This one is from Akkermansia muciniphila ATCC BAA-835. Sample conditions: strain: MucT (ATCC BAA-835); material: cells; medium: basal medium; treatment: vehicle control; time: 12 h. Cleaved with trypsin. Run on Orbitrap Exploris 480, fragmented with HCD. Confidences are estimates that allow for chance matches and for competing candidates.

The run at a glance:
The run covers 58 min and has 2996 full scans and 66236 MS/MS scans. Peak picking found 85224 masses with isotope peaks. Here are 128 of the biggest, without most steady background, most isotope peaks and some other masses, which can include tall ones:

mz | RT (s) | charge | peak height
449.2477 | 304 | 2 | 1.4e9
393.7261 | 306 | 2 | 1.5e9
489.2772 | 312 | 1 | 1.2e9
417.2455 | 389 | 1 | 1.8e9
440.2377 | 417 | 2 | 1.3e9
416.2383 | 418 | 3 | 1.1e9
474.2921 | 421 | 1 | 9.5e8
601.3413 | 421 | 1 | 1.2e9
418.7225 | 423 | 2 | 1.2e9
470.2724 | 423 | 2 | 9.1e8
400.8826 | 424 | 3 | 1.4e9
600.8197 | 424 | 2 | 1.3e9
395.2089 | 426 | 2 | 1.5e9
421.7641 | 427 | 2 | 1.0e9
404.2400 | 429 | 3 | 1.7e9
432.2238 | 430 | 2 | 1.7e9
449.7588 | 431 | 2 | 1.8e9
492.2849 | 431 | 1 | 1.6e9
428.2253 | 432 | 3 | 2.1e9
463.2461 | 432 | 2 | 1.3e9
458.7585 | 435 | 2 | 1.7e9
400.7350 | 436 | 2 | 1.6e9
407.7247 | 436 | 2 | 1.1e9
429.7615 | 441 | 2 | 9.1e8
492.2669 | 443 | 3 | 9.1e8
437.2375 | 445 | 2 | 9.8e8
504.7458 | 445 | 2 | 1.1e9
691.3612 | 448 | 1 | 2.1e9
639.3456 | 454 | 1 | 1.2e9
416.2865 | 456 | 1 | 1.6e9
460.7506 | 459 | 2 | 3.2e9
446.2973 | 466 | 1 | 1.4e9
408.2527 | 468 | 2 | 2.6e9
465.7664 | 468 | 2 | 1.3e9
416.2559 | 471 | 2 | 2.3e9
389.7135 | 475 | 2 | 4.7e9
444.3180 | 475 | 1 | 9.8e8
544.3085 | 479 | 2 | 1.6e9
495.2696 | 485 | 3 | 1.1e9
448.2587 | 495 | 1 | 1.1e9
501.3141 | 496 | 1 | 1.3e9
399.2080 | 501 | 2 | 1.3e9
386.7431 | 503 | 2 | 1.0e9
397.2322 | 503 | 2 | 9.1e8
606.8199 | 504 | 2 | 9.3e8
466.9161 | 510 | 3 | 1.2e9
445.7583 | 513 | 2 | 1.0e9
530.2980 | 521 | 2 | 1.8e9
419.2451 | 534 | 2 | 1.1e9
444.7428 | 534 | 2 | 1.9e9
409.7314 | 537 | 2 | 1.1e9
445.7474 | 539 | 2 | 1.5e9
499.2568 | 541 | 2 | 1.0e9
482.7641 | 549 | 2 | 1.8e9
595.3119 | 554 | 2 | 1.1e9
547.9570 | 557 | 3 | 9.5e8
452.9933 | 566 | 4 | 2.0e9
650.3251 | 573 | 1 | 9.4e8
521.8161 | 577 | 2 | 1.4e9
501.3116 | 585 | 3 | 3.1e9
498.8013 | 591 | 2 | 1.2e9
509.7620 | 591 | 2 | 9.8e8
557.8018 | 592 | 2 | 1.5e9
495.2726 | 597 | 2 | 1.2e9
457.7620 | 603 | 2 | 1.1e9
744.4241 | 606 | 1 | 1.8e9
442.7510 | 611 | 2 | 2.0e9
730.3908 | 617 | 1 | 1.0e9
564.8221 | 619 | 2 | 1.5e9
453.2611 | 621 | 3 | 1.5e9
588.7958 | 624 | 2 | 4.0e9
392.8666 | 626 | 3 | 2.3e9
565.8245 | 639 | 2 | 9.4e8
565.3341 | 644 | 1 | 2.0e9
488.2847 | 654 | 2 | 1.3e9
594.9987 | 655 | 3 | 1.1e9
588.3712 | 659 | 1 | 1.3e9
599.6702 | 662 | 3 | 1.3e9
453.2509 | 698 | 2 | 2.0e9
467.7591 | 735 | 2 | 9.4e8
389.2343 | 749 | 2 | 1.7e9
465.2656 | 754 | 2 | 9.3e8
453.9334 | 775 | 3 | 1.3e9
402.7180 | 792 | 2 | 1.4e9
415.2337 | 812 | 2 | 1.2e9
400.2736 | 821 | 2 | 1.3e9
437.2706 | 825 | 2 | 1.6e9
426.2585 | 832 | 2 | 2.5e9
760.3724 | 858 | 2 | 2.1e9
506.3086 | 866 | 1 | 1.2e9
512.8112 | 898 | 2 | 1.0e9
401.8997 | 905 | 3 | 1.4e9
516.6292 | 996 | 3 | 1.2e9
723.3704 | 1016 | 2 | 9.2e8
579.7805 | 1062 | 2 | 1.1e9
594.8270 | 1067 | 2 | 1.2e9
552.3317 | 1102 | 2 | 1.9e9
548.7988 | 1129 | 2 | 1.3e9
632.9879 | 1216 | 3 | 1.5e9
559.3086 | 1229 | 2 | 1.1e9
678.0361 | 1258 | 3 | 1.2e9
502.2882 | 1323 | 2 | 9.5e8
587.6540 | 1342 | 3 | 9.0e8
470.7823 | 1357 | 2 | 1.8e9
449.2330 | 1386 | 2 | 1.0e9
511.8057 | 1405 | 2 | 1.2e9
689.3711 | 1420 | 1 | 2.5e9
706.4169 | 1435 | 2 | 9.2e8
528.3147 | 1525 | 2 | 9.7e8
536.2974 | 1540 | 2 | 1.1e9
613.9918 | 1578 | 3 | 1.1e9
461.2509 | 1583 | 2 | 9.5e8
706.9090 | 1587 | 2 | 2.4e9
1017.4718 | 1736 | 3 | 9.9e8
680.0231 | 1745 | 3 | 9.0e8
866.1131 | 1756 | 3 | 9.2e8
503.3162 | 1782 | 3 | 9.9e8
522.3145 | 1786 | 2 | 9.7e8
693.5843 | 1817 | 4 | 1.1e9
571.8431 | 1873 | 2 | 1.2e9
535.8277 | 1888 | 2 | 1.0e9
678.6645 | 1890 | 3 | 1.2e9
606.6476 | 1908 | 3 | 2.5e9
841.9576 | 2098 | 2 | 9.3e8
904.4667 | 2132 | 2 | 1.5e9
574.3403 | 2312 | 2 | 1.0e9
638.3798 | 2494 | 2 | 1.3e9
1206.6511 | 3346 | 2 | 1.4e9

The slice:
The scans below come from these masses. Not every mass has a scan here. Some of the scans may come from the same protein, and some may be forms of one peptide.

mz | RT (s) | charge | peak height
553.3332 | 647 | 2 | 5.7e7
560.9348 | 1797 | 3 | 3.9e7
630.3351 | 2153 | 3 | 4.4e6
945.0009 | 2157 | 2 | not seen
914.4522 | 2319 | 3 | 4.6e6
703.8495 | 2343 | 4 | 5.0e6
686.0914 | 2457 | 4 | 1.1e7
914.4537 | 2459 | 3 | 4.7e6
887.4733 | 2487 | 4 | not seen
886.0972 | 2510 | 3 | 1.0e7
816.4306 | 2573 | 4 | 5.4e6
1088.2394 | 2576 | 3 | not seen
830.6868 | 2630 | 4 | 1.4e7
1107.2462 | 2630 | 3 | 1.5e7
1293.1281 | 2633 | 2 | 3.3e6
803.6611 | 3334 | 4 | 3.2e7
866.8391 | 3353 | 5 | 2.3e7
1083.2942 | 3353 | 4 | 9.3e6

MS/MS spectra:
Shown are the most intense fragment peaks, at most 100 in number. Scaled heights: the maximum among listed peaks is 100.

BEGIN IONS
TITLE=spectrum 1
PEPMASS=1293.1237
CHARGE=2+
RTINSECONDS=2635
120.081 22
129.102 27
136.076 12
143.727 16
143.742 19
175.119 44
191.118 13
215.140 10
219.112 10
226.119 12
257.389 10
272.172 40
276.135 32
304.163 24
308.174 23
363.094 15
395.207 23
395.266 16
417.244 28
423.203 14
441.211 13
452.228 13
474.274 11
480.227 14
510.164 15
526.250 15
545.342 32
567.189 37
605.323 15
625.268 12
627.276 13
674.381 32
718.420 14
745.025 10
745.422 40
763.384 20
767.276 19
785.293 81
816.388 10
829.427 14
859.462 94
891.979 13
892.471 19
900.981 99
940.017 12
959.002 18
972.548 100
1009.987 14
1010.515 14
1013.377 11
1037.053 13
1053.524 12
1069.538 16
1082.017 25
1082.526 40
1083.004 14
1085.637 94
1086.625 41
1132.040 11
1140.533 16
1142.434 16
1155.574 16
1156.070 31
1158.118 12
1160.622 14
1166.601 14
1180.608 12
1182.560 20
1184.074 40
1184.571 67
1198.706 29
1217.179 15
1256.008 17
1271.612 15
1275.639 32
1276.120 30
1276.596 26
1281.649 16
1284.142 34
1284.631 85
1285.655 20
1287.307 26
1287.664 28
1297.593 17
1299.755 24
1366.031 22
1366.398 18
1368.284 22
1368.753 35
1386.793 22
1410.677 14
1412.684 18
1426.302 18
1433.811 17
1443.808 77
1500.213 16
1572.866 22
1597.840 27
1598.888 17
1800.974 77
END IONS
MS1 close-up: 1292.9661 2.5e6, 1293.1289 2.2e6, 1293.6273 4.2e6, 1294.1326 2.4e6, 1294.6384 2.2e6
Fragment matches: y1 +R (175.119), y2 +E (304.163), y3 +L (417.244), y4 +K (545.342), y5 +E (674.381), y6 +A (745.422), y7 +N (859.462), y8 +I (972.548), y9 +I (1085.637), y10 +I (1198.706), y11 +T (1299.755), y12 +S (1386.793), y13 +G (1443.808), y14 +E (1572.866), y16 +PM (1800.974), y16²⁺ (900.981), y18²⁺ +CD (1009.987), y19²⁺ +S (1053.524), y20²⁺ +G (1082.017), y21²⁺ +F (1155.574), y22²⁺ +G (1184.074), b2 +AF (219.112), b3 +G (276.135), b4 +F (423.203), b5 +G (480.227), b8 +SCD (785.293), b10 +PM (1013.377), b11 +E (1142.434), y16-H2O²⁺ (891.979), y16-NH3²⁺ (892.471), b8-H2O (767.276), a2 (191.118), a4 (395.207), a5 (452.228), p-H2O²⁺ (1284.142), p-NH3²⁺ (1284.631), int(TI) (215.140), int(GSCD) (363.094), immonium F (120.081), y20²⁺ 13C (1082.526), y21²⁺ 13C (1156.070), y22²⁺ 13C (1184.571)
Candidate: AFGFGSCDPMEGSTIIINAEKLER - confident, 99%
Probably co-isolated: GHIPSLLFLANQAAYPQNTGETAALDNGFTSACQQVK/3 at m/z 1292.64, with b3 (308.174), b7 (718.420), y11 (1182.560), y12 (1297.593), y13 (1410.677)

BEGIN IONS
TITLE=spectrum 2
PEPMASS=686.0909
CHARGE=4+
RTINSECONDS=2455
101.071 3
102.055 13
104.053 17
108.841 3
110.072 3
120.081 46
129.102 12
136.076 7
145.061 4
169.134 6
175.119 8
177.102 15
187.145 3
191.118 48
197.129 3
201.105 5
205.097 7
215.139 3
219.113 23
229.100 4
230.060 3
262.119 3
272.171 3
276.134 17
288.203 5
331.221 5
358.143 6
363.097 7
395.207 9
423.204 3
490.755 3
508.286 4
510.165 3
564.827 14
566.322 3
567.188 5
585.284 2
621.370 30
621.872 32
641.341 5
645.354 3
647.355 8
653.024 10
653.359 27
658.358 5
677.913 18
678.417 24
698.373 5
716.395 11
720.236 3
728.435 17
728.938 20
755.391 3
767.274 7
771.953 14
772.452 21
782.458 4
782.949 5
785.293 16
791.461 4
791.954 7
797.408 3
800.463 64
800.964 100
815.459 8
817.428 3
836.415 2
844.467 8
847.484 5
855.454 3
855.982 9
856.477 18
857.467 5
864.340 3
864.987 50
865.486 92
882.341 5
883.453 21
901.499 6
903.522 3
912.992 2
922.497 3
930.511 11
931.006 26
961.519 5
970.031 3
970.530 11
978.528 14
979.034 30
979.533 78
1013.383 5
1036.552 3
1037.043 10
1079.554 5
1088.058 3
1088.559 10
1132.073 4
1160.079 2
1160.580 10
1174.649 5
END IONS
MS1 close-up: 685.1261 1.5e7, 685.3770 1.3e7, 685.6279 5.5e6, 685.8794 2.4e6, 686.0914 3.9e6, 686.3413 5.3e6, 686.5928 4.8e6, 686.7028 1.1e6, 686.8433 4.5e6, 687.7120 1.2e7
Against scan 1, the neutral mass is about 156.10 Da heavier. Shared peaks include that scan's b2, b3, b4, b8, b10 and y1. Shifted by that mass, divided by the ion's charge: scan 1's y16²⁺ to 979.034 (y17²⁺ here), y18²⁺ to 1088.058 (y19²⁺ here), y20²⁺ to 1160.079 (y21²⁺ here).
Fragment matches: y1 +R (175.119), y2 +R (331.221), y8²⁺ (508.286), y9²⁺ +I (564.827), y10²⁺ +I (621.370), y11²⁺ +I (677.913), y12²⁺ +T (728.435), y13²⁺ +S (771.953), y14²⁺ +G (800.463), y15²⁺ +E (864.987), y16²⁺ +M (930.511), y17²⁺ +P (979.034), y17³⁺ (653.024), y18²⁺ +D (1036.552), y19²⁺ +C (1088.058), y21²⁺ +GS (1160.079), b2 +AF (219.113), b3 +G (276.134), b4 +F (423.204), b8 (785.293), b9 +P (882.341), b10 +M (1013.383), y14-H2O²⁺ (791.461), y14-NH3²⁺ (791.954), y15-H2O²⁺ (855.982), y15-NH3²⁺ (856.477), y17-H2O²⁺ (970.031), y17-NH3²⁺ (970.530), b2-H2O (201.105), b8-H2O (767.274), b9-H2O (864.340), a2 (191.118), a4 (395.207), int(GS) (145.061), int(FG-CO) (177.102), int(TI-CO) (187.145), int(TI-H2O) (197.129), int(FG) (205.097), int(TI) (215.139), int(PM) (229.100), int(GFG) (262.119), int(PME) (358.143), int(GSCD) (363.097), immonium E (102.055), immonium M (104.053), immonium F (120.081), y10²⁺ 13C (621.872), y11²⁺ 13C (678.417), y12²⁺ 13C (728.938), y13²⁺ 13C (772.452), y14²⁺ 13C (800.964), y15²⁺ 13C (865.486)
Candidate: AFGFGSCDPMEGSTIIINAEKLERR - confident, 99%

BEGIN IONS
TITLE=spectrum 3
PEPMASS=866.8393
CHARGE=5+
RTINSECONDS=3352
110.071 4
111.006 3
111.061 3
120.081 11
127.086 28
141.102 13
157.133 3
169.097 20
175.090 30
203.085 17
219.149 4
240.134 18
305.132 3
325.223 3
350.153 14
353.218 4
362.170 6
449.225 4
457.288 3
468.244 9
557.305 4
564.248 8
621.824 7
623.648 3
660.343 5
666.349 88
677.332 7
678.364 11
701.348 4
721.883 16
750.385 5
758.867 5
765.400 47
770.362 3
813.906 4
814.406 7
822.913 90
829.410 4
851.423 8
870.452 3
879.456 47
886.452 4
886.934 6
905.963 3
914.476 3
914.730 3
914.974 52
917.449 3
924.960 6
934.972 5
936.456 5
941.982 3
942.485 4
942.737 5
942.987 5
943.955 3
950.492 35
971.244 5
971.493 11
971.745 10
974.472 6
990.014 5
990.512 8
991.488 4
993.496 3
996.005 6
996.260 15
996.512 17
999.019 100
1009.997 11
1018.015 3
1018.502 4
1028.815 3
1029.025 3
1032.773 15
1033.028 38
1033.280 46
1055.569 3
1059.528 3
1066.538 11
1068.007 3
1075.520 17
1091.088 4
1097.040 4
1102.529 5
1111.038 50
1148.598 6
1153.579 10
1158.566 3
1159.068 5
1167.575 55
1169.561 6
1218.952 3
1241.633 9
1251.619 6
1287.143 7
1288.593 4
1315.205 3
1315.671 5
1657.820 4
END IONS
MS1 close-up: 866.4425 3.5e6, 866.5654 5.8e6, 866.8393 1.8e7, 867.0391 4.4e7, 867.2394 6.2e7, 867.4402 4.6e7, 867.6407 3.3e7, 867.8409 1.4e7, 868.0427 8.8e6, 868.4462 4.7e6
Fragment matches: y4 (457.288), y9²⁺ (557.305), y10²⁺ +E (621.824), y11²⁺ +L (678.364), y12²⁺ +S (721.883), y13²⁺ +S (765.400), y14²⁺ +D (822.913), y15²⁺ +L (879.456), y16²⁺ +A (914.974), y17²⁺ +A (950.492), y18²⁺ +P (999.019), y18³⁺ (666.349), y19²⁺ +L (1055.569), y20²⁺ +A (1091.088), y21²⁺ +D (1148.598), y22²⁺ +W (1241.633), b2 +AM (203.085), b3 +F (350.153), b4 +V (449.225), b5 +D (564.248), b6 +I (677.332), b15²⁺ (851.423), b16²⁺ +F (924.960), b18²⁺ +WD (1075.520), b19²⁺ +A (1111.038), b20²⁺ +L (1167.575), b22²⁺ +PA (1251.619), b23²⁺ +A (1287.143), y14-H2O²⁺ (813.906), y14-NH3²⁺ (814.406), y15-H2O²⁺ (870.452), y16-H2O²⁺ (905.963), y17-NH3²⁺ (941.982), y18-H2O²⁺ (990.014), y18-NH3²⁺ (990.512), b10-NH3 (1102.529), b20-H2O²⁺ (1158.566), b20-NH3²⁺ (1159.068), a2 (175.090), int(PA-CO) (141.102), int(PA) (169.097), int(PAA) (240.134), int(ALPA) (353.218), int(FVD) (362.170), int(PAALD) (468.244), immonium H (110.071), immonium F (120.081), y17-NH3²⁺ 13C (942.485), y17-NH3²⁺ 13C2 (942.987)
Candidate: AMFVDIGQEKNAFLHFWDALPAALDSSLEEIEREGRPK - confident, 99%

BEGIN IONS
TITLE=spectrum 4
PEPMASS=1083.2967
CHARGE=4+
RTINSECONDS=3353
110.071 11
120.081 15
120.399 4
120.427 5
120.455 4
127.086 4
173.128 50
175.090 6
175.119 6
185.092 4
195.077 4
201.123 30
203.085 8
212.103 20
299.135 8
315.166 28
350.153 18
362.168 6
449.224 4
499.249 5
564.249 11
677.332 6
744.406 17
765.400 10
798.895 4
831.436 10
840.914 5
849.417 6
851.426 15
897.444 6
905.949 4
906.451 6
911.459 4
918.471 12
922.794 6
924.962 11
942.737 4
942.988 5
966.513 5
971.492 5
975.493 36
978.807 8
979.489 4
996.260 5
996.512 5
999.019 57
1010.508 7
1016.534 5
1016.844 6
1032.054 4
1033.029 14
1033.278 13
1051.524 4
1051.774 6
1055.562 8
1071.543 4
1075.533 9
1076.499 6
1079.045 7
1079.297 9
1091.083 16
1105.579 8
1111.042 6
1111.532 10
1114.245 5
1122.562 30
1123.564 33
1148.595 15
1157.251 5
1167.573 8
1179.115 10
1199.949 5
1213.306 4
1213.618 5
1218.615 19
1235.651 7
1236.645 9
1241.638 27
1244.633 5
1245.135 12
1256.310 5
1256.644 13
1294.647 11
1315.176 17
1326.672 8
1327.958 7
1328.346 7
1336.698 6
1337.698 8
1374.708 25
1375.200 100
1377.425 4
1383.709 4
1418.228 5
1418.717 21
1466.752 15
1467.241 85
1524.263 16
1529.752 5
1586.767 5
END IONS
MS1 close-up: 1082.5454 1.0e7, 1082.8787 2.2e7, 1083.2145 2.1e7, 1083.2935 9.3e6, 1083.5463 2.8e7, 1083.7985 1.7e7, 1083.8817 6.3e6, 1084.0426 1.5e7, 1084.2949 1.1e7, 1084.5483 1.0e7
The same neutral mass as scan 3, at another charge and at about the same time. The peaks in common include that scan's b19²⁺, b20²⁺, y13²⁺, y18²⁺, y19²⁺, y20²⁺, y21²⁺ and y22²⁺.
Fragment matches: y13²⁺ (765.400), y18²⁺ (999.019), y19²⁺ +L (1055.562), y20²⁺ +A (1091.083), y21²⁺ +D (1148.595), y22²⁺ +W (1241.638), y23²⁺ +F (1315.176), y24²⁺ +H (1383.709), y24³⁺ (922.794), y32³⁺ (1218.615), y33³⁺ +I (1256.310), y34³⁺ +D (1294.647), b2 +AM (203.085), b3 +F (350.153), b4 +V (449.224), b5 +D (564.249), b6 +I (677.332), b15²⁺ (851.426), b16²⁺ +F (924.962), b19²⁺ +WDA (1111.042), b20²⁺ +L (1167.573), y16-NH3²⁺ (906.451), y24-H2O²⁺ (1374.708), y24-NH3²⁺ (1375.200), a2 (175.090), p-NH3⁴⁺ (1079.045), immonium H (110.071), immonium F (120.081), p-NH3⁴⁺ 13C (1079.297), y33³⁺ 13C (1256.644)
Candidate: AMFVDIGQEKNAFLHFWDALPAALDSSLEEIEREGRPK - fairly confident, 90%
Probably co-isolated: SINPSPYMFFMRLPEVTLFGSSPELMVR/3 at m/z 1082.54, with y1 (175.119), b2 (201.123), b3 (315.166), b5 (499.249), y6 (744.406), y7 (831.436), y8 (918.471), y9 (975.493), y10 (1122.562), y11 (1235.651), y12 (1336.698)

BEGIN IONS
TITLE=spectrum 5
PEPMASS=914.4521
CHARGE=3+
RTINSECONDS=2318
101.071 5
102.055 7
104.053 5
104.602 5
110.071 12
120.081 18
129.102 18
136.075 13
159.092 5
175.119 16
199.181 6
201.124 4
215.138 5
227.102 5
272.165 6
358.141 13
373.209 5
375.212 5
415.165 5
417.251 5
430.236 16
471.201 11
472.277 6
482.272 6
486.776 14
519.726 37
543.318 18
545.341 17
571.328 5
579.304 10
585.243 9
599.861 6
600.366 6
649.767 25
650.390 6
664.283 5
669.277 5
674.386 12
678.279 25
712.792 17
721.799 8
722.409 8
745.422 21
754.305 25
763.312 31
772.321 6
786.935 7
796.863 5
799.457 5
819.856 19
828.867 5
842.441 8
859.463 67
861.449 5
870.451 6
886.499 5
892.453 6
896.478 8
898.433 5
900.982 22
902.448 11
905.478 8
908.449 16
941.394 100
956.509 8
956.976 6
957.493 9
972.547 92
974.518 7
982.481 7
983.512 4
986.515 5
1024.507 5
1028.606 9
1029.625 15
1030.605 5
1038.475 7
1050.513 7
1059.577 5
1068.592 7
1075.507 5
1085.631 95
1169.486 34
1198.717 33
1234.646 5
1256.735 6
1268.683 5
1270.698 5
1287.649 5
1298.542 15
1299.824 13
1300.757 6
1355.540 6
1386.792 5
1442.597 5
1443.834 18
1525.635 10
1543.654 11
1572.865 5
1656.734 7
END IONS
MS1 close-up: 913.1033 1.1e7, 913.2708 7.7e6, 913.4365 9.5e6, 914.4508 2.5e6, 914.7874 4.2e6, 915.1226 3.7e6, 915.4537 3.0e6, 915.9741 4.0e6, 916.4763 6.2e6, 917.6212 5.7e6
Compared with scan 1, this peptide measures about 156.10 Da heavier. The peaks in common include that scan's y7, y8, y9, y10, y12, y13, y14 and y16²⁺. Shifted by that mass: scan 1's b2 to 375.212 (b3 here), b4 to 579.304 (b5 here), b8 to 941.394 (b9 here), b10 to 1169.486 (b11 here), b11 to 1298.542 (b12 here).
Fragment matches: y1 +R (175.119), y3 +LE (417.251), y4 +K (545.341), y5 +E (674.386), y6 +A (745.422), y6²⁺ (373.209), y7 +N (859.463), y7²⁺ (430.236), y8 +I (972.547), y8²⁺ (486.776), y9 +I (1085.631), y9²⁺ (543.318), y10 +I (1198.717), y10²⁺ (599.861), y11²⁺ +T (650.390), y12 +S (1386.792), y13 +G (1443.834), y13²⁺ (722.409), y14 +E (1572.865), y14²⁺ (786.935), y16²⁺ +PM (900.982), b3 +RAF (375.212), b5 +GF (579.304), b9 (941.394), b9²⁺ (471.201), b10²⁺ +P (519.726), b11 +M (1169.486), b11²⁺ (585.243), b12 +E (1298.542), b12²⁺ (649.767), b13 +G (1355.540), b13²⁺ (678.279), b14 +S (1442.597), b14²⁺ (721.799), b15 +T (1543.654), b15²⁺ (772.321), b16 +I (1656.734), b16²⁺ (828.867), y7-NH3 (842.441), y9-NH3 (1068.592), y16-NH3²⁺ (892.453), b13-H2O²⁺ (669.277), b14-H2O²⁺ (712.792), b15-H2O (1525.635), b15-H2O²⁺ (763.312), b16-H2O²⁺ (819.856), p-H2O³⁺ (908.449), int(TI) (215.138), int(PME) (358.141), int(PMEG) (415.165), immonium E (102.055), immonium M (104.053), immonium F (120.081), y10²⁺ 13C (600.366)
Candidate: RAFGFGSCDPMEGSTIIINAEKLER - confident, 99%

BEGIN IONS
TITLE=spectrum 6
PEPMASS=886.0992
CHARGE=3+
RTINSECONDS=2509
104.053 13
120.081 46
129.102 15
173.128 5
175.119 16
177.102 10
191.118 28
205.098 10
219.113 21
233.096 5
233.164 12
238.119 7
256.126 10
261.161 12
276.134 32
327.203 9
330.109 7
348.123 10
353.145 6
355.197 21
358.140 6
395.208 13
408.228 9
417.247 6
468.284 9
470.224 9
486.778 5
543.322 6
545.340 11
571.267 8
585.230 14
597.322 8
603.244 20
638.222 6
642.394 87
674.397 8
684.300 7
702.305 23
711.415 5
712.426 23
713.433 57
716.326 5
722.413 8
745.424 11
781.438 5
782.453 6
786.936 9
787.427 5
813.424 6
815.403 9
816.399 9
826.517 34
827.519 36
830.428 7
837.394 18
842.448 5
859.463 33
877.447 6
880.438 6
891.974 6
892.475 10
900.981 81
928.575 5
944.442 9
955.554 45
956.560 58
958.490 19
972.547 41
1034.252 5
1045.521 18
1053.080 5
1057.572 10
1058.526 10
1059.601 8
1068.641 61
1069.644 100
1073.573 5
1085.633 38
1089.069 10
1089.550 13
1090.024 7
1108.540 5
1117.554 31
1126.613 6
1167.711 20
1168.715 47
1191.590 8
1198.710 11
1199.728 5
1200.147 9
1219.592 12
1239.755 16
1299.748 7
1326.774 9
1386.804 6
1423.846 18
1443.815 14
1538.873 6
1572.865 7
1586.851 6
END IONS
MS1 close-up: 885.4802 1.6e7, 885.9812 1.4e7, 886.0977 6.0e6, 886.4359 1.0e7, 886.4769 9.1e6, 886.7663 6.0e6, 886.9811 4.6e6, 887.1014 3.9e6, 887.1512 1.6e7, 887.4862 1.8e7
Compared with scan 1, this peptide measures about 71.04 Da heavier. Shared peaks include that scan's y7, y8, y9, y10, y12, y13, y14 and y16²⁺. Shifted by that mass, divided by the ion's charge: that scan's y18²⁺ to 1045.521, y20²⁺ to 1117.554, y22²⁺ to 1219.592.
Fragment matches: y1 +R (175.119), y3 +LE (417.247), y4 +K (545.340), y6 +AE (745.424), y7 +N (859.463), y8 +I (972.547), y8²⁺ (486.778), y9 +I (1085.633), y9²⁺ (543.322), y10 +I (1198.710), y12 +ST (1386.804), y13 +G (1443.815), y13²⁺ (722.413), y14 +E (1572.865), y14²⁺ (786.936), y16²⁺ +PM (900.981), y17²⁺ +D (958.490), y18²⁺ +C[+71.0371] (1045.521), y20²⁺ +GS (1117.554), y22²⁺ +GF (1219.592), b2 +AF (219.113), b3 +G (276.134), y7-NH3 (842.448), y16-H2O²⁺ (891.974), y16-NH3²⁺ (892.475), y20-H2O²⁺ (1108.540), a2 (191.118), int(PMEGST) (603.244), immonium M (104.053), immonium F (120.081)
Candidate: AFGFGSC[+71.0371]DPMEGSTIIINAEKLER - fairly confident, 90%

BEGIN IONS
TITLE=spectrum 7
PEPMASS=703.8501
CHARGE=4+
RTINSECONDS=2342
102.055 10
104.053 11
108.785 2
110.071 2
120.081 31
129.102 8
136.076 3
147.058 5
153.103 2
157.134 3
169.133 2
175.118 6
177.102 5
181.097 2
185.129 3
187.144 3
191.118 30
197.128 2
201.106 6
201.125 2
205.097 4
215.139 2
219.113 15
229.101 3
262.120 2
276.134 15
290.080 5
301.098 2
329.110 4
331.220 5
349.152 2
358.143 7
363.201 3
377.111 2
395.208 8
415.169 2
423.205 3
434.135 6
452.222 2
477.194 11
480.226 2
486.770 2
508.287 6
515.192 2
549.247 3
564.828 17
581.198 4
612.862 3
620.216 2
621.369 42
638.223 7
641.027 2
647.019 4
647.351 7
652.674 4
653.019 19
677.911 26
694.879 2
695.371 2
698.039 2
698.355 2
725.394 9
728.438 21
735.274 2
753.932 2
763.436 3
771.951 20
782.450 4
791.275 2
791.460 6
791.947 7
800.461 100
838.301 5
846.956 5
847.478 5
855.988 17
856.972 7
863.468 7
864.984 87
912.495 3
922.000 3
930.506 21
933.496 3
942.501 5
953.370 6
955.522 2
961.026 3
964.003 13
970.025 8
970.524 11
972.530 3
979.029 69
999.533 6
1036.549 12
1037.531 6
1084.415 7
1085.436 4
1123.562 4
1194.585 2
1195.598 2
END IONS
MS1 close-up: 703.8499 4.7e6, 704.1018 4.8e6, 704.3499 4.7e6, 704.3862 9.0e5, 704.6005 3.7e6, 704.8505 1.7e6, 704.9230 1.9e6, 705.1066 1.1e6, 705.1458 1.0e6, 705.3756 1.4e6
Compared with scan 2, this peptide measures about 71.04 Da heavier. Shared peaks include that scan's y12²⁺, y13²⁺, y14²⁺, y15²⁺, y16²⁺, y17²⁺, y17³⁺ and y18²⁺. Moved by the same mass, divided by the ion's charge: scan 2's b9 to 953.370, b10 to 1084.415, y19²⁺ to 1123.562, y21²⁺ to 1195.598.
Fragment matches: y1 +R (175.118), y2 +R (331.220), y8²⁺ (508.287), y9²⁺ +I (564.828), y10²⁺ +I (621.369), y11²⁺ +I (677.911), y12²⁺ +T (728.438), y13²⁺ +S (771.951), y14²⁺ +G (800.461), y15²⁺ +E (864.984), y16²⁺ +M (930.506), y17²⁺ +P (979.029), y17³⁺ (653.019), y18²⁺ +D (1036.549), y19²⁺ +C[+71.0371] (1123.562), y21²⁺ +GS (1195.598), b2 +AF (219.113), b3 +G (276.134), b4 +F (423.205), b5 +G (480.226), b9 (953.370), b10 +M (1084.415), y10-NH3²⁺ (612.862), y13-NH3²⁺ (763.436), y14-H2O²⁺ (791.460), y14-NH3²⁺ (791.947), y15-H2O²⁺ (855.988), y16-NH3²⁺ (922.000), y17-H2O²⁺ (970.025), y17-NH3²⁺ (970.524), b2-H2O (201.106), b6-H2O (549.247), a2 (191.118), a4 (395.208), int(FG-CO) (177.102), int(TI-CO) (187.144), int(TI-H2O) (197.128), int(FG) (205.097), int(TI) (215.139), int(PM) (229.101), int(GFG) (262.120), int(C[+71.0371]D) (290.080), int(GFGS) (349.152), int(PME) (358.143), int(SC[+71.0371]D) (377.111), int(GSC[+71.0371]D) (434.135), immonium E (102.055), immonium M (104.053), immonium F (120.081)
Candidate: AFGFGSC[+71.0371]DPMEGSTIIINAEKLERR - fairly confident, 90%

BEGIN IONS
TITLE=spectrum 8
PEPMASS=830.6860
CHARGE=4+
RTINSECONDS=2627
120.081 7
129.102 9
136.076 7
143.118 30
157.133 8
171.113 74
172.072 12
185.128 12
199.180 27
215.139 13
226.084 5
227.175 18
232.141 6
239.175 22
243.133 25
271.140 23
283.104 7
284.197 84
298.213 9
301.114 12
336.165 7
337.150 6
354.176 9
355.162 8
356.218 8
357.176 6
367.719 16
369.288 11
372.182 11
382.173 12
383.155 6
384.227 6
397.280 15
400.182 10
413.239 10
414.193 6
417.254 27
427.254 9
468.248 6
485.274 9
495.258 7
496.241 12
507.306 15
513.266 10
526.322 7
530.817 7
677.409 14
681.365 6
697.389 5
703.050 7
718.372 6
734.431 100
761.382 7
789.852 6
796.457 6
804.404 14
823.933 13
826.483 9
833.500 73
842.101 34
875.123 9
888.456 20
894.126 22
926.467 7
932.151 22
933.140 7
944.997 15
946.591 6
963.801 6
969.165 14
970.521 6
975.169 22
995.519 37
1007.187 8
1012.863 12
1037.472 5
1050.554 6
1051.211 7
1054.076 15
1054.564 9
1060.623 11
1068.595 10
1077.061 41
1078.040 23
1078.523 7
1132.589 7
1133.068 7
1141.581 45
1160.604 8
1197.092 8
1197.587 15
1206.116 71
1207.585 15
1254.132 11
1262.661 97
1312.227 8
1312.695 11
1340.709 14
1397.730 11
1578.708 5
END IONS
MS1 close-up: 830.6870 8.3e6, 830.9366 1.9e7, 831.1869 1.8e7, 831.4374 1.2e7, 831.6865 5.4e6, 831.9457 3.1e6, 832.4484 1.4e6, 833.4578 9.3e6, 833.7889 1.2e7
Fragment matches: y2 +GR (232.141), y4 +FK (507.306), y6 +GI (677.409), y7 +G (734.431), y7²⁺ (367.719), y8 +V (833.500), y8²⁺ (417.254), y9 +I (946.591), y10 +N (1060.623), y10²⁺ (530.817), y13²⁺ +GED (681.365), y15²⁺ +RE (823.933), y16²⁺ +E (888.456), y17²⁺ +I (944.997), y18²⁺ +T (995.519), y19²⁺ +Y (1077.061), y19³⁺ (718.372), y20²⁺ +E (1141.581), y20³⁺ (761.382), y21²⁺ +E (1206.116), y21³⁺ (804.404), y22²⁺ +L (1262.661), y22³⁺ (842.101), y23³⁺ +V (875.123), y24³⁺ +G (894.126), y25²⁺ +N (1397.730), y25³⁺ (932.151), y26³⁺ +E (975.169), y27³⁺ +L (1012.863), y28³⁺ +L (1050.554), b2 +VA (171.113), b3 +L (284.197), b4 +L (397.280), b5 +E (526.322), b7 +NG (697.389), b8 +V (796.457), y20-H2O²⁺ (1132.589), y20-NH3²⁺ (1133.068), y21-H2O²⁺ (1197.092), y21-NH3²⁺ (1197.587), y22-NH3²⁺ (1254.132), b12-H2O (1312.695), a2 (143.118), a4 (369.288), int(AL-CO) (157.133), int(NG) (172.072), int(AL) (185.128), int(LL-CO) (199.180), int(TI) (215.139), int(LL) (227.175), int(LE) (243.133), int(NGV) (271.140), int(ENG-H2O) (283.104), int(ALL) (298.213), int(ENG) (301.114), int(LLE) (356.218), int(LEN) (357.176), int(NGVL) (384.227), int(ENGV) (400.182), int(ALLE) (427.254), immonium F (120.081), immonium Y (136.076)
Candidate: VALLENGVLEEYTIEREGEDNIVGGIFKGR - confident, 99%

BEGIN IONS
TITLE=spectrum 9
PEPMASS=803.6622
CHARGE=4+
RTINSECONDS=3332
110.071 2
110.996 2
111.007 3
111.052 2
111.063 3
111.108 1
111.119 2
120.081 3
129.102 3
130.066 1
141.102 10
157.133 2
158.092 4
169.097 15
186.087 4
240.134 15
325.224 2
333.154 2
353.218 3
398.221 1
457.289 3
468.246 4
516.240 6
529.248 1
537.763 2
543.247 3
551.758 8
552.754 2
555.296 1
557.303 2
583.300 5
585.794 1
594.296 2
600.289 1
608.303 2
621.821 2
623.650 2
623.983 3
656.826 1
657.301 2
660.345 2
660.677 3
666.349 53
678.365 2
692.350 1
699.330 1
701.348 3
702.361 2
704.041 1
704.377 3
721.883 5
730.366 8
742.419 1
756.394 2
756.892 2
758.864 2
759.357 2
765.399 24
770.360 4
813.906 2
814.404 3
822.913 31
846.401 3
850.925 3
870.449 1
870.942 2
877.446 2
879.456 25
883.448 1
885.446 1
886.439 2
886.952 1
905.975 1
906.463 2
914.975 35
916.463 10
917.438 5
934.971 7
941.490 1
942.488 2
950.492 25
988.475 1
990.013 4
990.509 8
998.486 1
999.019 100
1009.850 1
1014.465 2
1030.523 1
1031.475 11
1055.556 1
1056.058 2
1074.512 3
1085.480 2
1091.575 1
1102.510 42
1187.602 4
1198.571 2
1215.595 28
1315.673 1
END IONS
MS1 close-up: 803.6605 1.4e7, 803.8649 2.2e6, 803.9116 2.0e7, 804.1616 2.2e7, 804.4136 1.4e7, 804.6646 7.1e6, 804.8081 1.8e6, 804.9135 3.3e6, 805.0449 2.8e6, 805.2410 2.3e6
Against scan 4, this peptide measures about 1118.54 Da lighter. The peaks in common include scan 4's y13²⁺, y18²⁺ and y19²⁺. Shifted by that mass, divided by the ion's charge: scan 4's b20²⁺ to 608.303 (b10²⁺ here).
Fragment matches: y4 (457.289), y9²⁺ (557.303), y10²⁺ +E (621.821), y11²⁺ +L (678.365), y12²⁺ +S (721.883), y13²⁺ +S (765.399), y14²⁺ +D (822.913), y15²⁺ +L (879.456), y16²⁺ +A (914.975), y17²⁺ +A (950.492), y18²⁺ +P (999.019), y18³⁺ (666.349), y19²⁺ +L (1055.556), y19³⁺ (704.041), b2 +NA (186.087), b3 +F (333.154), b5 +LH (583.300), b6 +F (730.366), b8 +WD (1031.475), b8²⁺ (516.240), b9 +A (1102.510), b9²⁺ (551.758), b10 +L (1215.595), b10²⁺ (608.303), b11²⁺ +P (656.826), b12²⁺ +A (692.350), y1-H2O (129.102), y13-H2O²⁺ (756.394), y13-NH3²⁺ (756.892), y14-H2O²⁺ (813.906), y14-NH3²⁺ (814.404), y15-H2O²⁺ (870.449), y15-NH3²⁺ (870.942), y16-H2O²⁺ (905.975), y16-NH3²⁺ (906.463), y17-H2O²⁺ (941.490), y18-H2O²⁺ (990.013), y18-NH3²⁺ (990.509), b9-NH3 (1085.480), b9-NH3²⁺ (543.247), b10-NH3 (1198.571), a2 (158.092), a9 (1074.512), a10 (1187.602), int(PA-CO) (141.102), int(PA) (169.097), int(PAA) (240.134), int(ALPA) (353.218), int(FLH) (398.221), int(PAALD) (468.246), immonium H (110.071), immonium F (120.081), y19³⁺ 13C (704.377), y19²⁺ 13C (1056.058)
Candidate: NAFLHFWDALPAALDSSLEEIEREGRPK - confident, 99%

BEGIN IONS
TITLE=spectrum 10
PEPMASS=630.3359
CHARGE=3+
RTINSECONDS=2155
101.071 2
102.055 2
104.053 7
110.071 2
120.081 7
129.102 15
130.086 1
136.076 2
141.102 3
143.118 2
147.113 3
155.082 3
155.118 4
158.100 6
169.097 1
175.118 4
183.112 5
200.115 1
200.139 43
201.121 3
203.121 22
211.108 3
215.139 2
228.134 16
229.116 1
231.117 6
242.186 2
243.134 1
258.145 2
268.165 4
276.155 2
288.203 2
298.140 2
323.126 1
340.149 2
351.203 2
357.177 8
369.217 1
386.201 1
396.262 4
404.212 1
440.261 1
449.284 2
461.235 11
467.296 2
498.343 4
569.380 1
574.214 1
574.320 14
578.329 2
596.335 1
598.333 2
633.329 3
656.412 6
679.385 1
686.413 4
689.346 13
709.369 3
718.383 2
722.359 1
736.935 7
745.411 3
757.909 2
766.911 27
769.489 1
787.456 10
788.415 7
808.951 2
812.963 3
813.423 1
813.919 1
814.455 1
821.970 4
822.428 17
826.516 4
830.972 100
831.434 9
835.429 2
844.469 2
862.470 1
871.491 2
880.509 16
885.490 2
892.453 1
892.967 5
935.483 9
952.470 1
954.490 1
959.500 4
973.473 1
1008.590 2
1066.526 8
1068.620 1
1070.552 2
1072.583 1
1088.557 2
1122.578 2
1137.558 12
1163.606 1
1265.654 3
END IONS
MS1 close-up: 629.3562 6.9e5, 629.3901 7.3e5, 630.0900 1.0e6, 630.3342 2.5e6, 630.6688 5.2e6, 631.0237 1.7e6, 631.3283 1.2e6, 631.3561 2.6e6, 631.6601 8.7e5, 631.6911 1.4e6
Fragment matches: y1 +K (147.113), y2 +E (276.155), y3 +Q (404.212), y4 +G (461.235), y5 +I (574.320), y6 +D (689.346), y7 +V (788.415), y8 +F (935.483), y9 +M (1066.526), y10 +A (1137.558), y11 +K (1265.654), y11²⁺ (633.329), y13²⁺ +GL (718.383), y14²⁺ +P (766.911), y15²⁺ +E (831.434), b2 +NI (228.134), b3 +E (357.177), y1-H2O (129.102), y1-NH3 (130.086), y2-H2O (258.145), y3-H2O (386.201), y14-H2O²⁺ (757.909), y15-H2O²⁺ (822.428), b2-NH3 (211.108), b3-NH3 (340.149), a2 (200.139), int(PG) (155.082), int(DI-CO) (201.121), int(IE-CO) (215.139), int(DI) (229.116), int(LK) (242.186), int(IE) (243.134), int(PGL) (268.165), int(PGLK) (396.262), int(PGLKA) (467.296), immonium Q (101.071), immonium E (102.055), immonium M (104.053), immonium F (120.081)
Candidate: NIEPGLKAMFVDIGQEK - confident, 99%

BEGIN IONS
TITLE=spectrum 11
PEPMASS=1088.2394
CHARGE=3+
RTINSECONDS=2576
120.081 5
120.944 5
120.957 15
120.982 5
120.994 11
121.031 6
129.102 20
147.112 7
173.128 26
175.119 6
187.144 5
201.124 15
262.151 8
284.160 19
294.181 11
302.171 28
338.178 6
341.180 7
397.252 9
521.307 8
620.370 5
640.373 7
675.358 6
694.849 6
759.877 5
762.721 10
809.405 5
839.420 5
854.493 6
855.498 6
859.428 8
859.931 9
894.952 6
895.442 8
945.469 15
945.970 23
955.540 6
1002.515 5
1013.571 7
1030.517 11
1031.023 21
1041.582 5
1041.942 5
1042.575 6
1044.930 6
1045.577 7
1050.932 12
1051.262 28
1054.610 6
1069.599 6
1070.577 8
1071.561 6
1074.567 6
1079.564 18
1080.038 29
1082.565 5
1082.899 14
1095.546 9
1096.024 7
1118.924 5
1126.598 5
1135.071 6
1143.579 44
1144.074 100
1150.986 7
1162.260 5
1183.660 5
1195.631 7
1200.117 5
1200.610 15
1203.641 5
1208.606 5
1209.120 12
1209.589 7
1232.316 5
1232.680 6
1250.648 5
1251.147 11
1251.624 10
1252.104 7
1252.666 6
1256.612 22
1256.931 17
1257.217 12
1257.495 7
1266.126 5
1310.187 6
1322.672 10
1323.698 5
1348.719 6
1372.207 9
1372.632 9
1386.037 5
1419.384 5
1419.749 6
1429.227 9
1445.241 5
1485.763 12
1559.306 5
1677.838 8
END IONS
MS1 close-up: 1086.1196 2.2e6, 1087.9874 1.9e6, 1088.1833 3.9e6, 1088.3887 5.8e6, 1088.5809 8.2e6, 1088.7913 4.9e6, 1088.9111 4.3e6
Fragment matches: y1 +K (147.112), y2 +F (294.181), y5 +GGI (521.307), y6 +V (620.370), b21²⁺ (1208.606), y1-H2O (129.102), b22-H2O²⁺ (1256.612), p-NH3³⁺ (1082.565), p-NH3³⁺ 13C (1082.899)
Candidate: RVALLENGVLEEYTIEREGEDNIVGGIFK - tentative, 60%; or something else - tentative, 40%

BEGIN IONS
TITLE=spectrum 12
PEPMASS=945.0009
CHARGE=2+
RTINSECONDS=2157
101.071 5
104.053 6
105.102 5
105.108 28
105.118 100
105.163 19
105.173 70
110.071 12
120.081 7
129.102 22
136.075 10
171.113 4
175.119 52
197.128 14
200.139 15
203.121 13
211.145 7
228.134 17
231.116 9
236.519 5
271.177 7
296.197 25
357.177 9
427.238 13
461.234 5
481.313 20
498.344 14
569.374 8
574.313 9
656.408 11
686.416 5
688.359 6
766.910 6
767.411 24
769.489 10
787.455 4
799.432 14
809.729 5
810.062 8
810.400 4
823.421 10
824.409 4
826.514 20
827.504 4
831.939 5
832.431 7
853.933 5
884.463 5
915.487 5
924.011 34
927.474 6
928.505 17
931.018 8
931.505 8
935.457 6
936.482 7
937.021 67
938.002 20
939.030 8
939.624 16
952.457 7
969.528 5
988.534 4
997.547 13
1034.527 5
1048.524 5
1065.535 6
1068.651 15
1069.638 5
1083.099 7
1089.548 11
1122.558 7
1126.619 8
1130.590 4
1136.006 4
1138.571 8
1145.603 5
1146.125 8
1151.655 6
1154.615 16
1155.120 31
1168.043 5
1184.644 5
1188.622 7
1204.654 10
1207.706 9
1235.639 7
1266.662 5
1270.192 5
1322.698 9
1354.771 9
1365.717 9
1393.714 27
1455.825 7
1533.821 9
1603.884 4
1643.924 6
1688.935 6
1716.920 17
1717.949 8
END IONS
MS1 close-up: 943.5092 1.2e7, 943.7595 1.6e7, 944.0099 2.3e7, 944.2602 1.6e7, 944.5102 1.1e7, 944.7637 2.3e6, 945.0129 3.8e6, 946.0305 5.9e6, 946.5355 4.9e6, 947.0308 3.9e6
Same neutral mass as scan 10, at another charge and at about the same time. The peaks in common include that scan's b2, b3, y4, y5 and y14²⁺.
Fragment matches: y4 (461.234), y5 +I (574.313), y14²⁺ (766.910), b2 +NI (228.134), b3 +E (357.177), y1-H2O (129.102), a2 (200.139), p-NH3²⁺ (936.482), immonium Q (101.071), immonium M (104.053), immonium F (120.081)
Candidate: NIEPGLKAMFVDIGQEK - fairly confident, 90%

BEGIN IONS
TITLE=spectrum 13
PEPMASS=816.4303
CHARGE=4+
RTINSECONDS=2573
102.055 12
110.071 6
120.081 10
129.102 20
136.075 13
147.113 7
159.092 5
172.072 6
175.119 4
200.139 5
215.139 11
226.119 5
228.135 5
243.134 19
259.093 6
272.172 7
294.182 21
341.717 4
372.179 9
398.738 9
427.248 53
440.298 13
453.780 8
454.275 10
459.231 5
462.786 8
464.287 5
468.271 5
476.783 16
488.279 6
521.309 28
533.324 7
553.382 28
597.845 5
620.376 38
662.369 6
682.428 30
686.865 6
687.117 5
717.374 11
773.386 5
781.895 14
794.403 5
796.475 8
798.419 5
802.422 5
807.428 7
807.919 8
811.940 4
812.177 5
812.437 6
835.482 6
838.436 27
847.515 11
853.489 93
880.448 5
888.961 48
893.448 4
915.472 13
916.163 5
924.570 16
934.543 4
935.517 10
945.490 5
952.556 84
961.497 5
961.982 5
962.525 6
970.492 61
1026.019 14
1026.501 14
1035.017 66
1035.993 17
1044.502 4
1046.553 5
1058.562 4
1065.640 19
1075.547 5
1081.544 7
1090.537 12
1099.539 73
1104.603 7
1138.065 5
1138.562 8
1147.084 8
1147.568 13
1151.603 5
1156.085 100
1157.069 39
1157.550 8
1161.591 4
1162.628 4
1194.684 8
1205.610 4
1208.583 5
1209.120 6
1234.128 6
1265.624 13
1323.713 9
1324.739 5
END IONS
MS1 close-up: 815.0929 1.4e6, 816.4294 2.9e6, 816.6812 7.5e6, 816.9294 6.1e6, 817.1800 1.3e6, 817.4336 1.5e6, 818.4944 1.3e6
Fragment matches: y1 +K (147.113), y2 +F (294.182), y4 +GI (464.287), y5 +G (521.309), y6 +V (620.376), y9 +DNI (962.525), y13²⁺ (717.374), y14²⁺ +E (781.895), y15²⁺ +I (838.436), y16²⁺ +T (888.961), y17²⁺ +Y (970.492), y18²⁺ +E (1035.017), y19²⁺ +E (1099.539), y20²⁺ +L (1156.085), y21²⁺ +V (1205.610), y22²⁺ +G (1234.128), b4 (440.298), b5 +L (553.382), b6 +E (682.428), b6²⁺ (341.717), b7 +N (796.475), b7²⁺ (398.738), b8 +G (853.489), b8²⁺ (427.248), b9 +V (952.556), b9²⁺ (476.783), b10 +L (1065.640), b10²⁺ (533.324), b11 +E (1194.684), b11²⁺ (597.845), b12²⁺ +E (662.369), b22²⁺ (1265.624), y1-H2O (129.102), y14-NH3²⁺ (773.386), y16-NH3²⁺ (880.448), y17-NH3²⁺ (961.982), y18-NH3²⁺ (1026.501), y19-H2O²⁺ (1090.537), y20-NH3²⁺ (1147.568), b2-NH3²⁺ (120.081), b8-H2O (835.482), b9-H2O (934.543), b9-NH3²⁺ (468.271), p-NH3⁴⁺ (812.177), int(NG) (172.072), int(NI-CO) (200.139), int(TI) (215.139), int(NI) (228.135), int(LE) (243.134), int(EE) (259.093), int(LEE) (372.179), immonium E (102.055), immonium Y (136.075)
Candidate: RVALLENGVLEEYTIEREGEDNIVGGIFK - confident, 99%

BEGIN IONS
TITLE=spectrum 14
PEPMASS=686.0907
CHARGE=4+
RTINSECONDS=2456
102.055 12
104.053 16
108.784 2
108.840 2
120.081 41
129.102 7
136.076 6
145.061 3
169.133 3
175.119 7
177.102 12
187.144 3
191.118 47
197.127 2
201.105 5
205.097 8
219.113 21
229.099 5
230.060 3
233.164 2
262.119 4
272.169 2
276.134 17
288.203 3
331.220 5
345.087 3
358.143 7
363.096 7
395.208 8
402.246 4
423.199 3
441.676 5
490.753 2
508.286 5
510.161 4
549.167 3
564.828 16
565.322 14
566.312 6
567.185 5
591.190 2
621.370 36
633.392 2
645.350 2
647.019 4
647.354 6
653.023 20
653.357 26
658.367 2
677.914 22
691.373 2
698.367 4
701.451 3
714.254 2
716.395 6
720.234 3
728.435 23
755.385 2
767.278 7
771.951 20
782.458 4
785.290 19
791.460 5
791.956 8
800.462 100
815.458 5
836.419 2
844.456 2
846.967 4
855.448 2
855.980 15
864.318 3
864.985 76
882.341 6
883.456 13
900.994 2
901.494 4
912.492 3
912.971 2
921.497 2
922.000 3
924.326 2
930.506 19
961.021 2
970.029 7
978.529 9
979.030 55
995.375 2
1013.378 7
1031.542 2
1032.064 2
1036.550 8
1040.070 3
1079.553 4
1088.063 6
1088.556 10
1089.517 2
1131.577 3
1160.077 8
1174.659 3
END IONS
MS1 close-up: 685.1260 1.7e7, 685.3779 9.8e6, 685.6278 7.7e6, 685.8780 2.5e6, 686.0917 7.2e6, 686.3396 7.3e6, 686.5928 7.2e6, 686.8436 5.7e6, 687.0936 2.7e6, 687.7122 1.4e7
The same precursor as scan 2 and at about the same time. Recurring here: that scan's y13²⁺, y14²⁺, y15²⁺, y16²⁺, y17²⁺, y17³⁺, y18²⁺ and y21²⁺.
Fragment matches: y1 +R (175.119), y2 +R (331.220), y8²⁺ (508.286), y9²⁺ +I (564.828), y10²⁺ +I (621.370), y11²⁺ +I (677.914), y12²⁺ +T (728.435), y13²⁺ +S (771.951), y14²⁺ +G (800.462), y15²⁺ +E (864.985), y16²⁺ +M (930.506), y17²⁺ +P (979.030), y17³⁺ (653.023), y18²⁺ +D (1036.550), y21²⁺ +GSC (1160.077), b2 +AF (219.113), b3 +G (276.134), b4 +F (423.199), b8 (785.290), b9 +P (882.341), b10 +M (1013.378), y14-H2O²⁺ (791.460), y14-NH3²⁺ (791.956), y15-H2O²⁺ (855.980), y16-H2O²⁺ (921.497), y16-NH3²⁺ (922.000), y17-H2O²⁺ (970.029), b8-H2O (767.278), b10-H2O (995.375), a2 (191.118), a4 (395.208), int(GS) (145.061), int(FG-CO) (177.102), int(PM-CO) (201.105), int(FG) (205.097), int(PM) (229.099), int(GFG) (262.119), int(PME) (358.143), int(GSCD) (363.096), immonium E (102.055), immonium M (104.053), immonium F (120.081), y17³⁺ 13C (653.357)
Candidate: AFGFGSCDPMEGSTIIINAEKLERR - confident, 99%

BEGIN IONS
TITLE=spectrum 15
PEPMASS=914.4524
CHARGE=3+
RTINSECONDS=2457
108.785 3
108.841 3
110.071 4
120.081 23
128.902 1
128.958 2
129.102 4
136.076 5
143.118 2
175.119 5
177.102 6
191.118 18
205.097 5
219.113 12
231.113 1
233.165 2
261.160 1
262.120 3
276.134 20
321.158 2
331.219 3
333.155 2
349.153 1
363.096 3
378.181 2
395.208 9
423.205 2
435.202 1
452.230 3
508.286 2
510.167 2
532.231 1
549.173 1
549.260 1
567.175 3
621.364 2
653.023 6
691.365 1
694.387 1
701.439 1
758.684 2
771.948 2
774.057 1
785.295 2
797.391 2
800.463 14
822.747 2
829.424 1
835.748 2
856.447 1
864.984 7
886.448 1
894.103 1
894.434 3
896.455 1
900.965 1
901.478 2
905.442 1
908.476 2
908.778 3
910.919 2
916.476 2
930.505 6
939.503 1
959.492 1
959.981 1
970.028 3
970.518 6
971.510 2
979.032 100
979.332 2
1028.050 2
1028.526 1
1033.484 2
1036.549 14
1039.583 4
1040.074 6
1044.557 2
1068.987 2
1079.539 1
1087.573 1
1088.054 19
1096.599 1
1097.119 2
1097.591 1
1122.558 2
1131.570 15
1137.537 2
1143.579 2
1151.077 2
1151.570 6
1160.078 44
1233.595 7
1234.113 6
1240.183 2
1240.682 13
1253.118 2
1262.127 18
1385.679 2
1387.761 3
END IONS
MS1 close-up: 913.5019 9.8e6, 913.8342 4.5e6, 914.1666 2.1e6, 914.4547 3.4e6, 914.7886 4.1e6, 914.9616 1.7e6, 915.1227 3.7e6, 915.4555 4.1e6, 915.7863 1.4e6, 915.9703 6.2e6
Same neutral mass as scan 2, in a different charge state and at about the same time. The peaks in common include scan 2's y13²⁺, y14²⁺, y15²⁺, y16²⁺, y17²⁺, y18²⁺, y19²⁺ and y21²⁺.
Fragment matches: y1 +R (175.119), y2 +R (331.219), y5 +KLE (701.439), y8²⁺ +NAE (508.286), y10²⁺ +II (621.364), y13²⁺ +STI (771.948), y14²⁺ +G (800.463), y15²⁺ +E (864.984), y16²⁺ +M (930.505), y17²⁺ +P (979.032), y18²⁺ +D (1036.549), y19²⁺ +C (1088.054), y20²⁺ +S (1131.570), y21²⁺ +G (1160.078), y22²⁺ +F (1233.595), y22³⁺ (822.747), y23²⁺ +G (1262.127), b2 +AF (219.113), b3 +G (276.134), b4 +F (423.205), b8 (785.295), y17-H2O²⁺ (970.028), y17-NH3²⁺ (970.518), y18-NH3²⁺ (1028.050), y19-NH3²⁺ (1079.539), y20-H2O²⁺ (1122.558), y21-H2O²⁺ (1151.077), y21-NH3²⁺ (1151.570), y23-H2O²⁺ (1253.118), a2 (191.118), a4 (395.208), p-NH3³⁺ (908.778), int(FG-CO) (177.102), int(FG) (205.097), int(GFG) (262.120), int(GFGS) (349.153), int(GSCD) (363.096), immonium F (120.081)
Candidate: AFGFGSCDPMEGSTIIINAEKLERR - confident, 99%

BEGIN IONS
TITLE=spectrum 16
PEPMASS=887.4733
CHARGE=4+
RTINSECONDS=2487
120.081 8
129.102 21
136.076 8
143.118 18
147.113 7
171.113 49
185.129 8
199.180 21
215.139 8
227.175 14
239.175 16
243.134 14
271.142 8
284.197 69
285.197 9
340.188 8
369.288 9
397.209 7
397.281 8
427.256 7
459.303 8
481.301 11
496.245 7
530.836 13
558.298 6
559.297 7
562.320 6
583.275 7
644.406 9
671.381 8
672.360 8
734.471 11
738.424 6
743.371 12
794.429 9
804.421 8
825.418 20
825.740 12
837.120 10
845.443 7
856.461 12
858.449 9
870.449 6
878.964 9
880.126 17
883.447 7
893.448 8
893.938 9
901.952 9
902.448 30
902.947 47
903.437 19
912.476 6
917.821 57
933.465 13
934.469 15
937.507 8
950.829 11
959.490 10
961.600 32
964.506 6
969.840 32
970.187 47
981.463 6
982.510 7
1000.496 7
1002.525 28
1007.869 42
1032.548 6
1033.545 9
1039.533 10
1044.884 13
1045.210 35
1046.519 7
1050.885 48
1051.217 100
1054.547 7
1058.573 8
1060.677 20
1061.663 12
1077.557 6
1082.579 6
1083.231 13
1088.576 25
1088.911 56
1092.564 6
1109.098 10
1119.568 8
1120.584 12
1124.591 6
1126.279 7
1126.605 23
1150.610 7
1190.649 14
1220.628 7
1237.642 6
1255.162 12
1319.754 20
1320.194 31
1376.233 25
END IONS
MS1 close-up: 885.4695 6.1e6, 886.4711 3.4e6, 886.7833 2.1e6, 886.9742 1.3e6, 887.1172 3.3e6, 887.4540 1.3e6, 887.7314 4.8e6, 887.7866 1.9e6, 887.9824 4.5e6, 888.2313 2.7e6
Compared with scan 8, this peptide measures about 227.15 Da heavier. Recurring here: that scan's b2, b3 and b4. Shifted by that mass, divided by the ion's charge: that scan's y4 to 734.471 (y6 here), y7 to 961.600 (y9 here), y7²⁺ to 481.301 (y9²⁺ here), y8²⁺ to 530.836 (y10²⁺ here), y10²⁺ to 644.406 (y12²⁺ here).
Fragment matches: y1 +K (147.113), y4 +GRV (459.303), y6 +FK (734.471), y9 +GGI (961.600), y9²⁺ (481.301), y10 +V (1060.677), y10²⁺ (530.836), y12²⁺ +NI (644.406), y17²⁺ (937.507), y19²⁺ +IE (1058.573), y20²⁺ +T (1109.098), y21²⁺ +Y (1190.649), y22²⁺ +E (1255.162), y22³⁺ (837.120), y23³⁺ +E (880.126), y24²⁺ +L (1376.233), y24³⁺ (917.821), y25³⁺ +V (950.829), y26³⁺ +G (969.840), y27³⁺ +N (1007.869), y28³⁺ +E (1050.885), y29³⁺ +L (1088.576), y30³⁺ +L (1126.279), b2 +VA (171.113), b3 +L (284.197), b4 +L (397.281), y1-H2O (129.102), b11-NH3 (1150.610), a2 (143.118), a4 (369.288), int(NGV) (271.142), int(ALLE) (427.256), immonium F (120.081), immonium Y (136.076), y28³⁺ 13C (1051.217), y29³⁺ 13C (1088.911), y30³⁺ 13C (1126.605)
Candidate: VALLENGVLEEYTIEREGEDNIVGGIFKGRVK - confident, 99%
Probably co-isolated: ANPLEFAIPGIEGETSVENQGSSLAK/3 at m/z 886.78, with y6 (562.320), b7 (743.371), y8 (804.421), b8 (856.461), y9 (933.465), y11 (1119.568)

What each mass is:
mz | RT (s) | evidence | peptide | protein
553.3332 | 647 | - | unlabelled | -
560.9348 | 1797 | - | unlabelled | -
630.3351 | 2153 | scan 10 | NIEPGLKAMFVDIGQEK | Ribonuclease G (A0A2N8I1Y1)
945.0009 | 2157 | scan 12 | NIEPGLKAMFVDIGQEK | Ribonuclease G (A0A2N8I1Y1)
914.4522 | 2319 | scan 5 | RAFGFGSCDPMEGSTIIINAEKLER | Ribonuclease G (A0A2N8I1Y1)
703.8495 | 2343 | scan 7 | AFGFGSC[+71.0371]DPMEGSTIIINAEKLERR | Ribonuclease G (A0A2N8I1Y1)
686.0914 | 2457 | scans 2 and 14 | AFGFGSCDPMEGSTIIINAEKLERR | Ribonuclease G (A0A2N8I1Y1)
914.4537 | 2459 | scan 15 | AFGFGSCDPMEGSTIIINAEKLERR | Ribonuclease G (A0A2N8I1Y1)
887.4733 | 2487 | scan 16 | VALLENGVLEEYTIEREGEDNIVGGIFKGRVK | Ribonuclease G (A0A2N8I1Y1)
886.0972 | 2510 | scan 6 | AFGFGSC[+71.0371]DPMEGSTIIINAEKLER | Ribonuclease G (A0A2N8I1Y1)
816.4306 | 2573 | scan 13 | RVALLENGVLEEYTIEREGEDNIVGGIFK | Ribonuclease G (A0A2N8I1Y1)
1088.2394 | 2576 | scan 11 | RVALLENGVLEEYTIEREGEDNIVGGIFK (uncertain) | Ribonuclease G (A0A2N8I1Y1), if the peptide is right
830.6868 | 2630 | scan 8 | VALLENGVLEEYTIEREGEDNIVGGIFKGR | Ribonuclease G (A0A2N8I1Y1)
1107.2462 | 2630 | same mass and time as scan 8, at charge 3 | VALLENGVLEEYTIEREGEDNIVGGIFKGR | Ribonuclease G (A0A2N8I1Y1)
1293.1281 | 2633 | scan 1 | AFGFGSCDPMEGSTIIINAEKLER | Ribonuclease G (A0A2N8I1Y1)
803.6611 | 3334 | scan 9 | NAFLHFWDALPAALDSSLEEIEREGRPK | Ribonuclease G (A0A2N8I1Y1)
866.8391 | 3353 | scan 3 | AMFVDIGQEKNAFLHFWDALPAALDSSLEEIEREGRPK | Ribonuclease G (A0A2N8I1Y1)
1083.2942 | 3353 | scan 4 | AMFVDIGQEKNAFLHFWDALPAALDSSLEEIEREGRPK | Ribonuclease G (A0A2N8I1Y1)

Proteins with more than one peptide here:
- Scans 1, 2, 3, 4, 5, 6, 7, 8, 9, 10, 12, 13, 14, 15 and 16: 9 peptides of Ribonuclease G (CXT95_07450, A0A2N8I1Y1). These scans cover residues 7-109 of its 531 residues. Scan 11 may belong here too.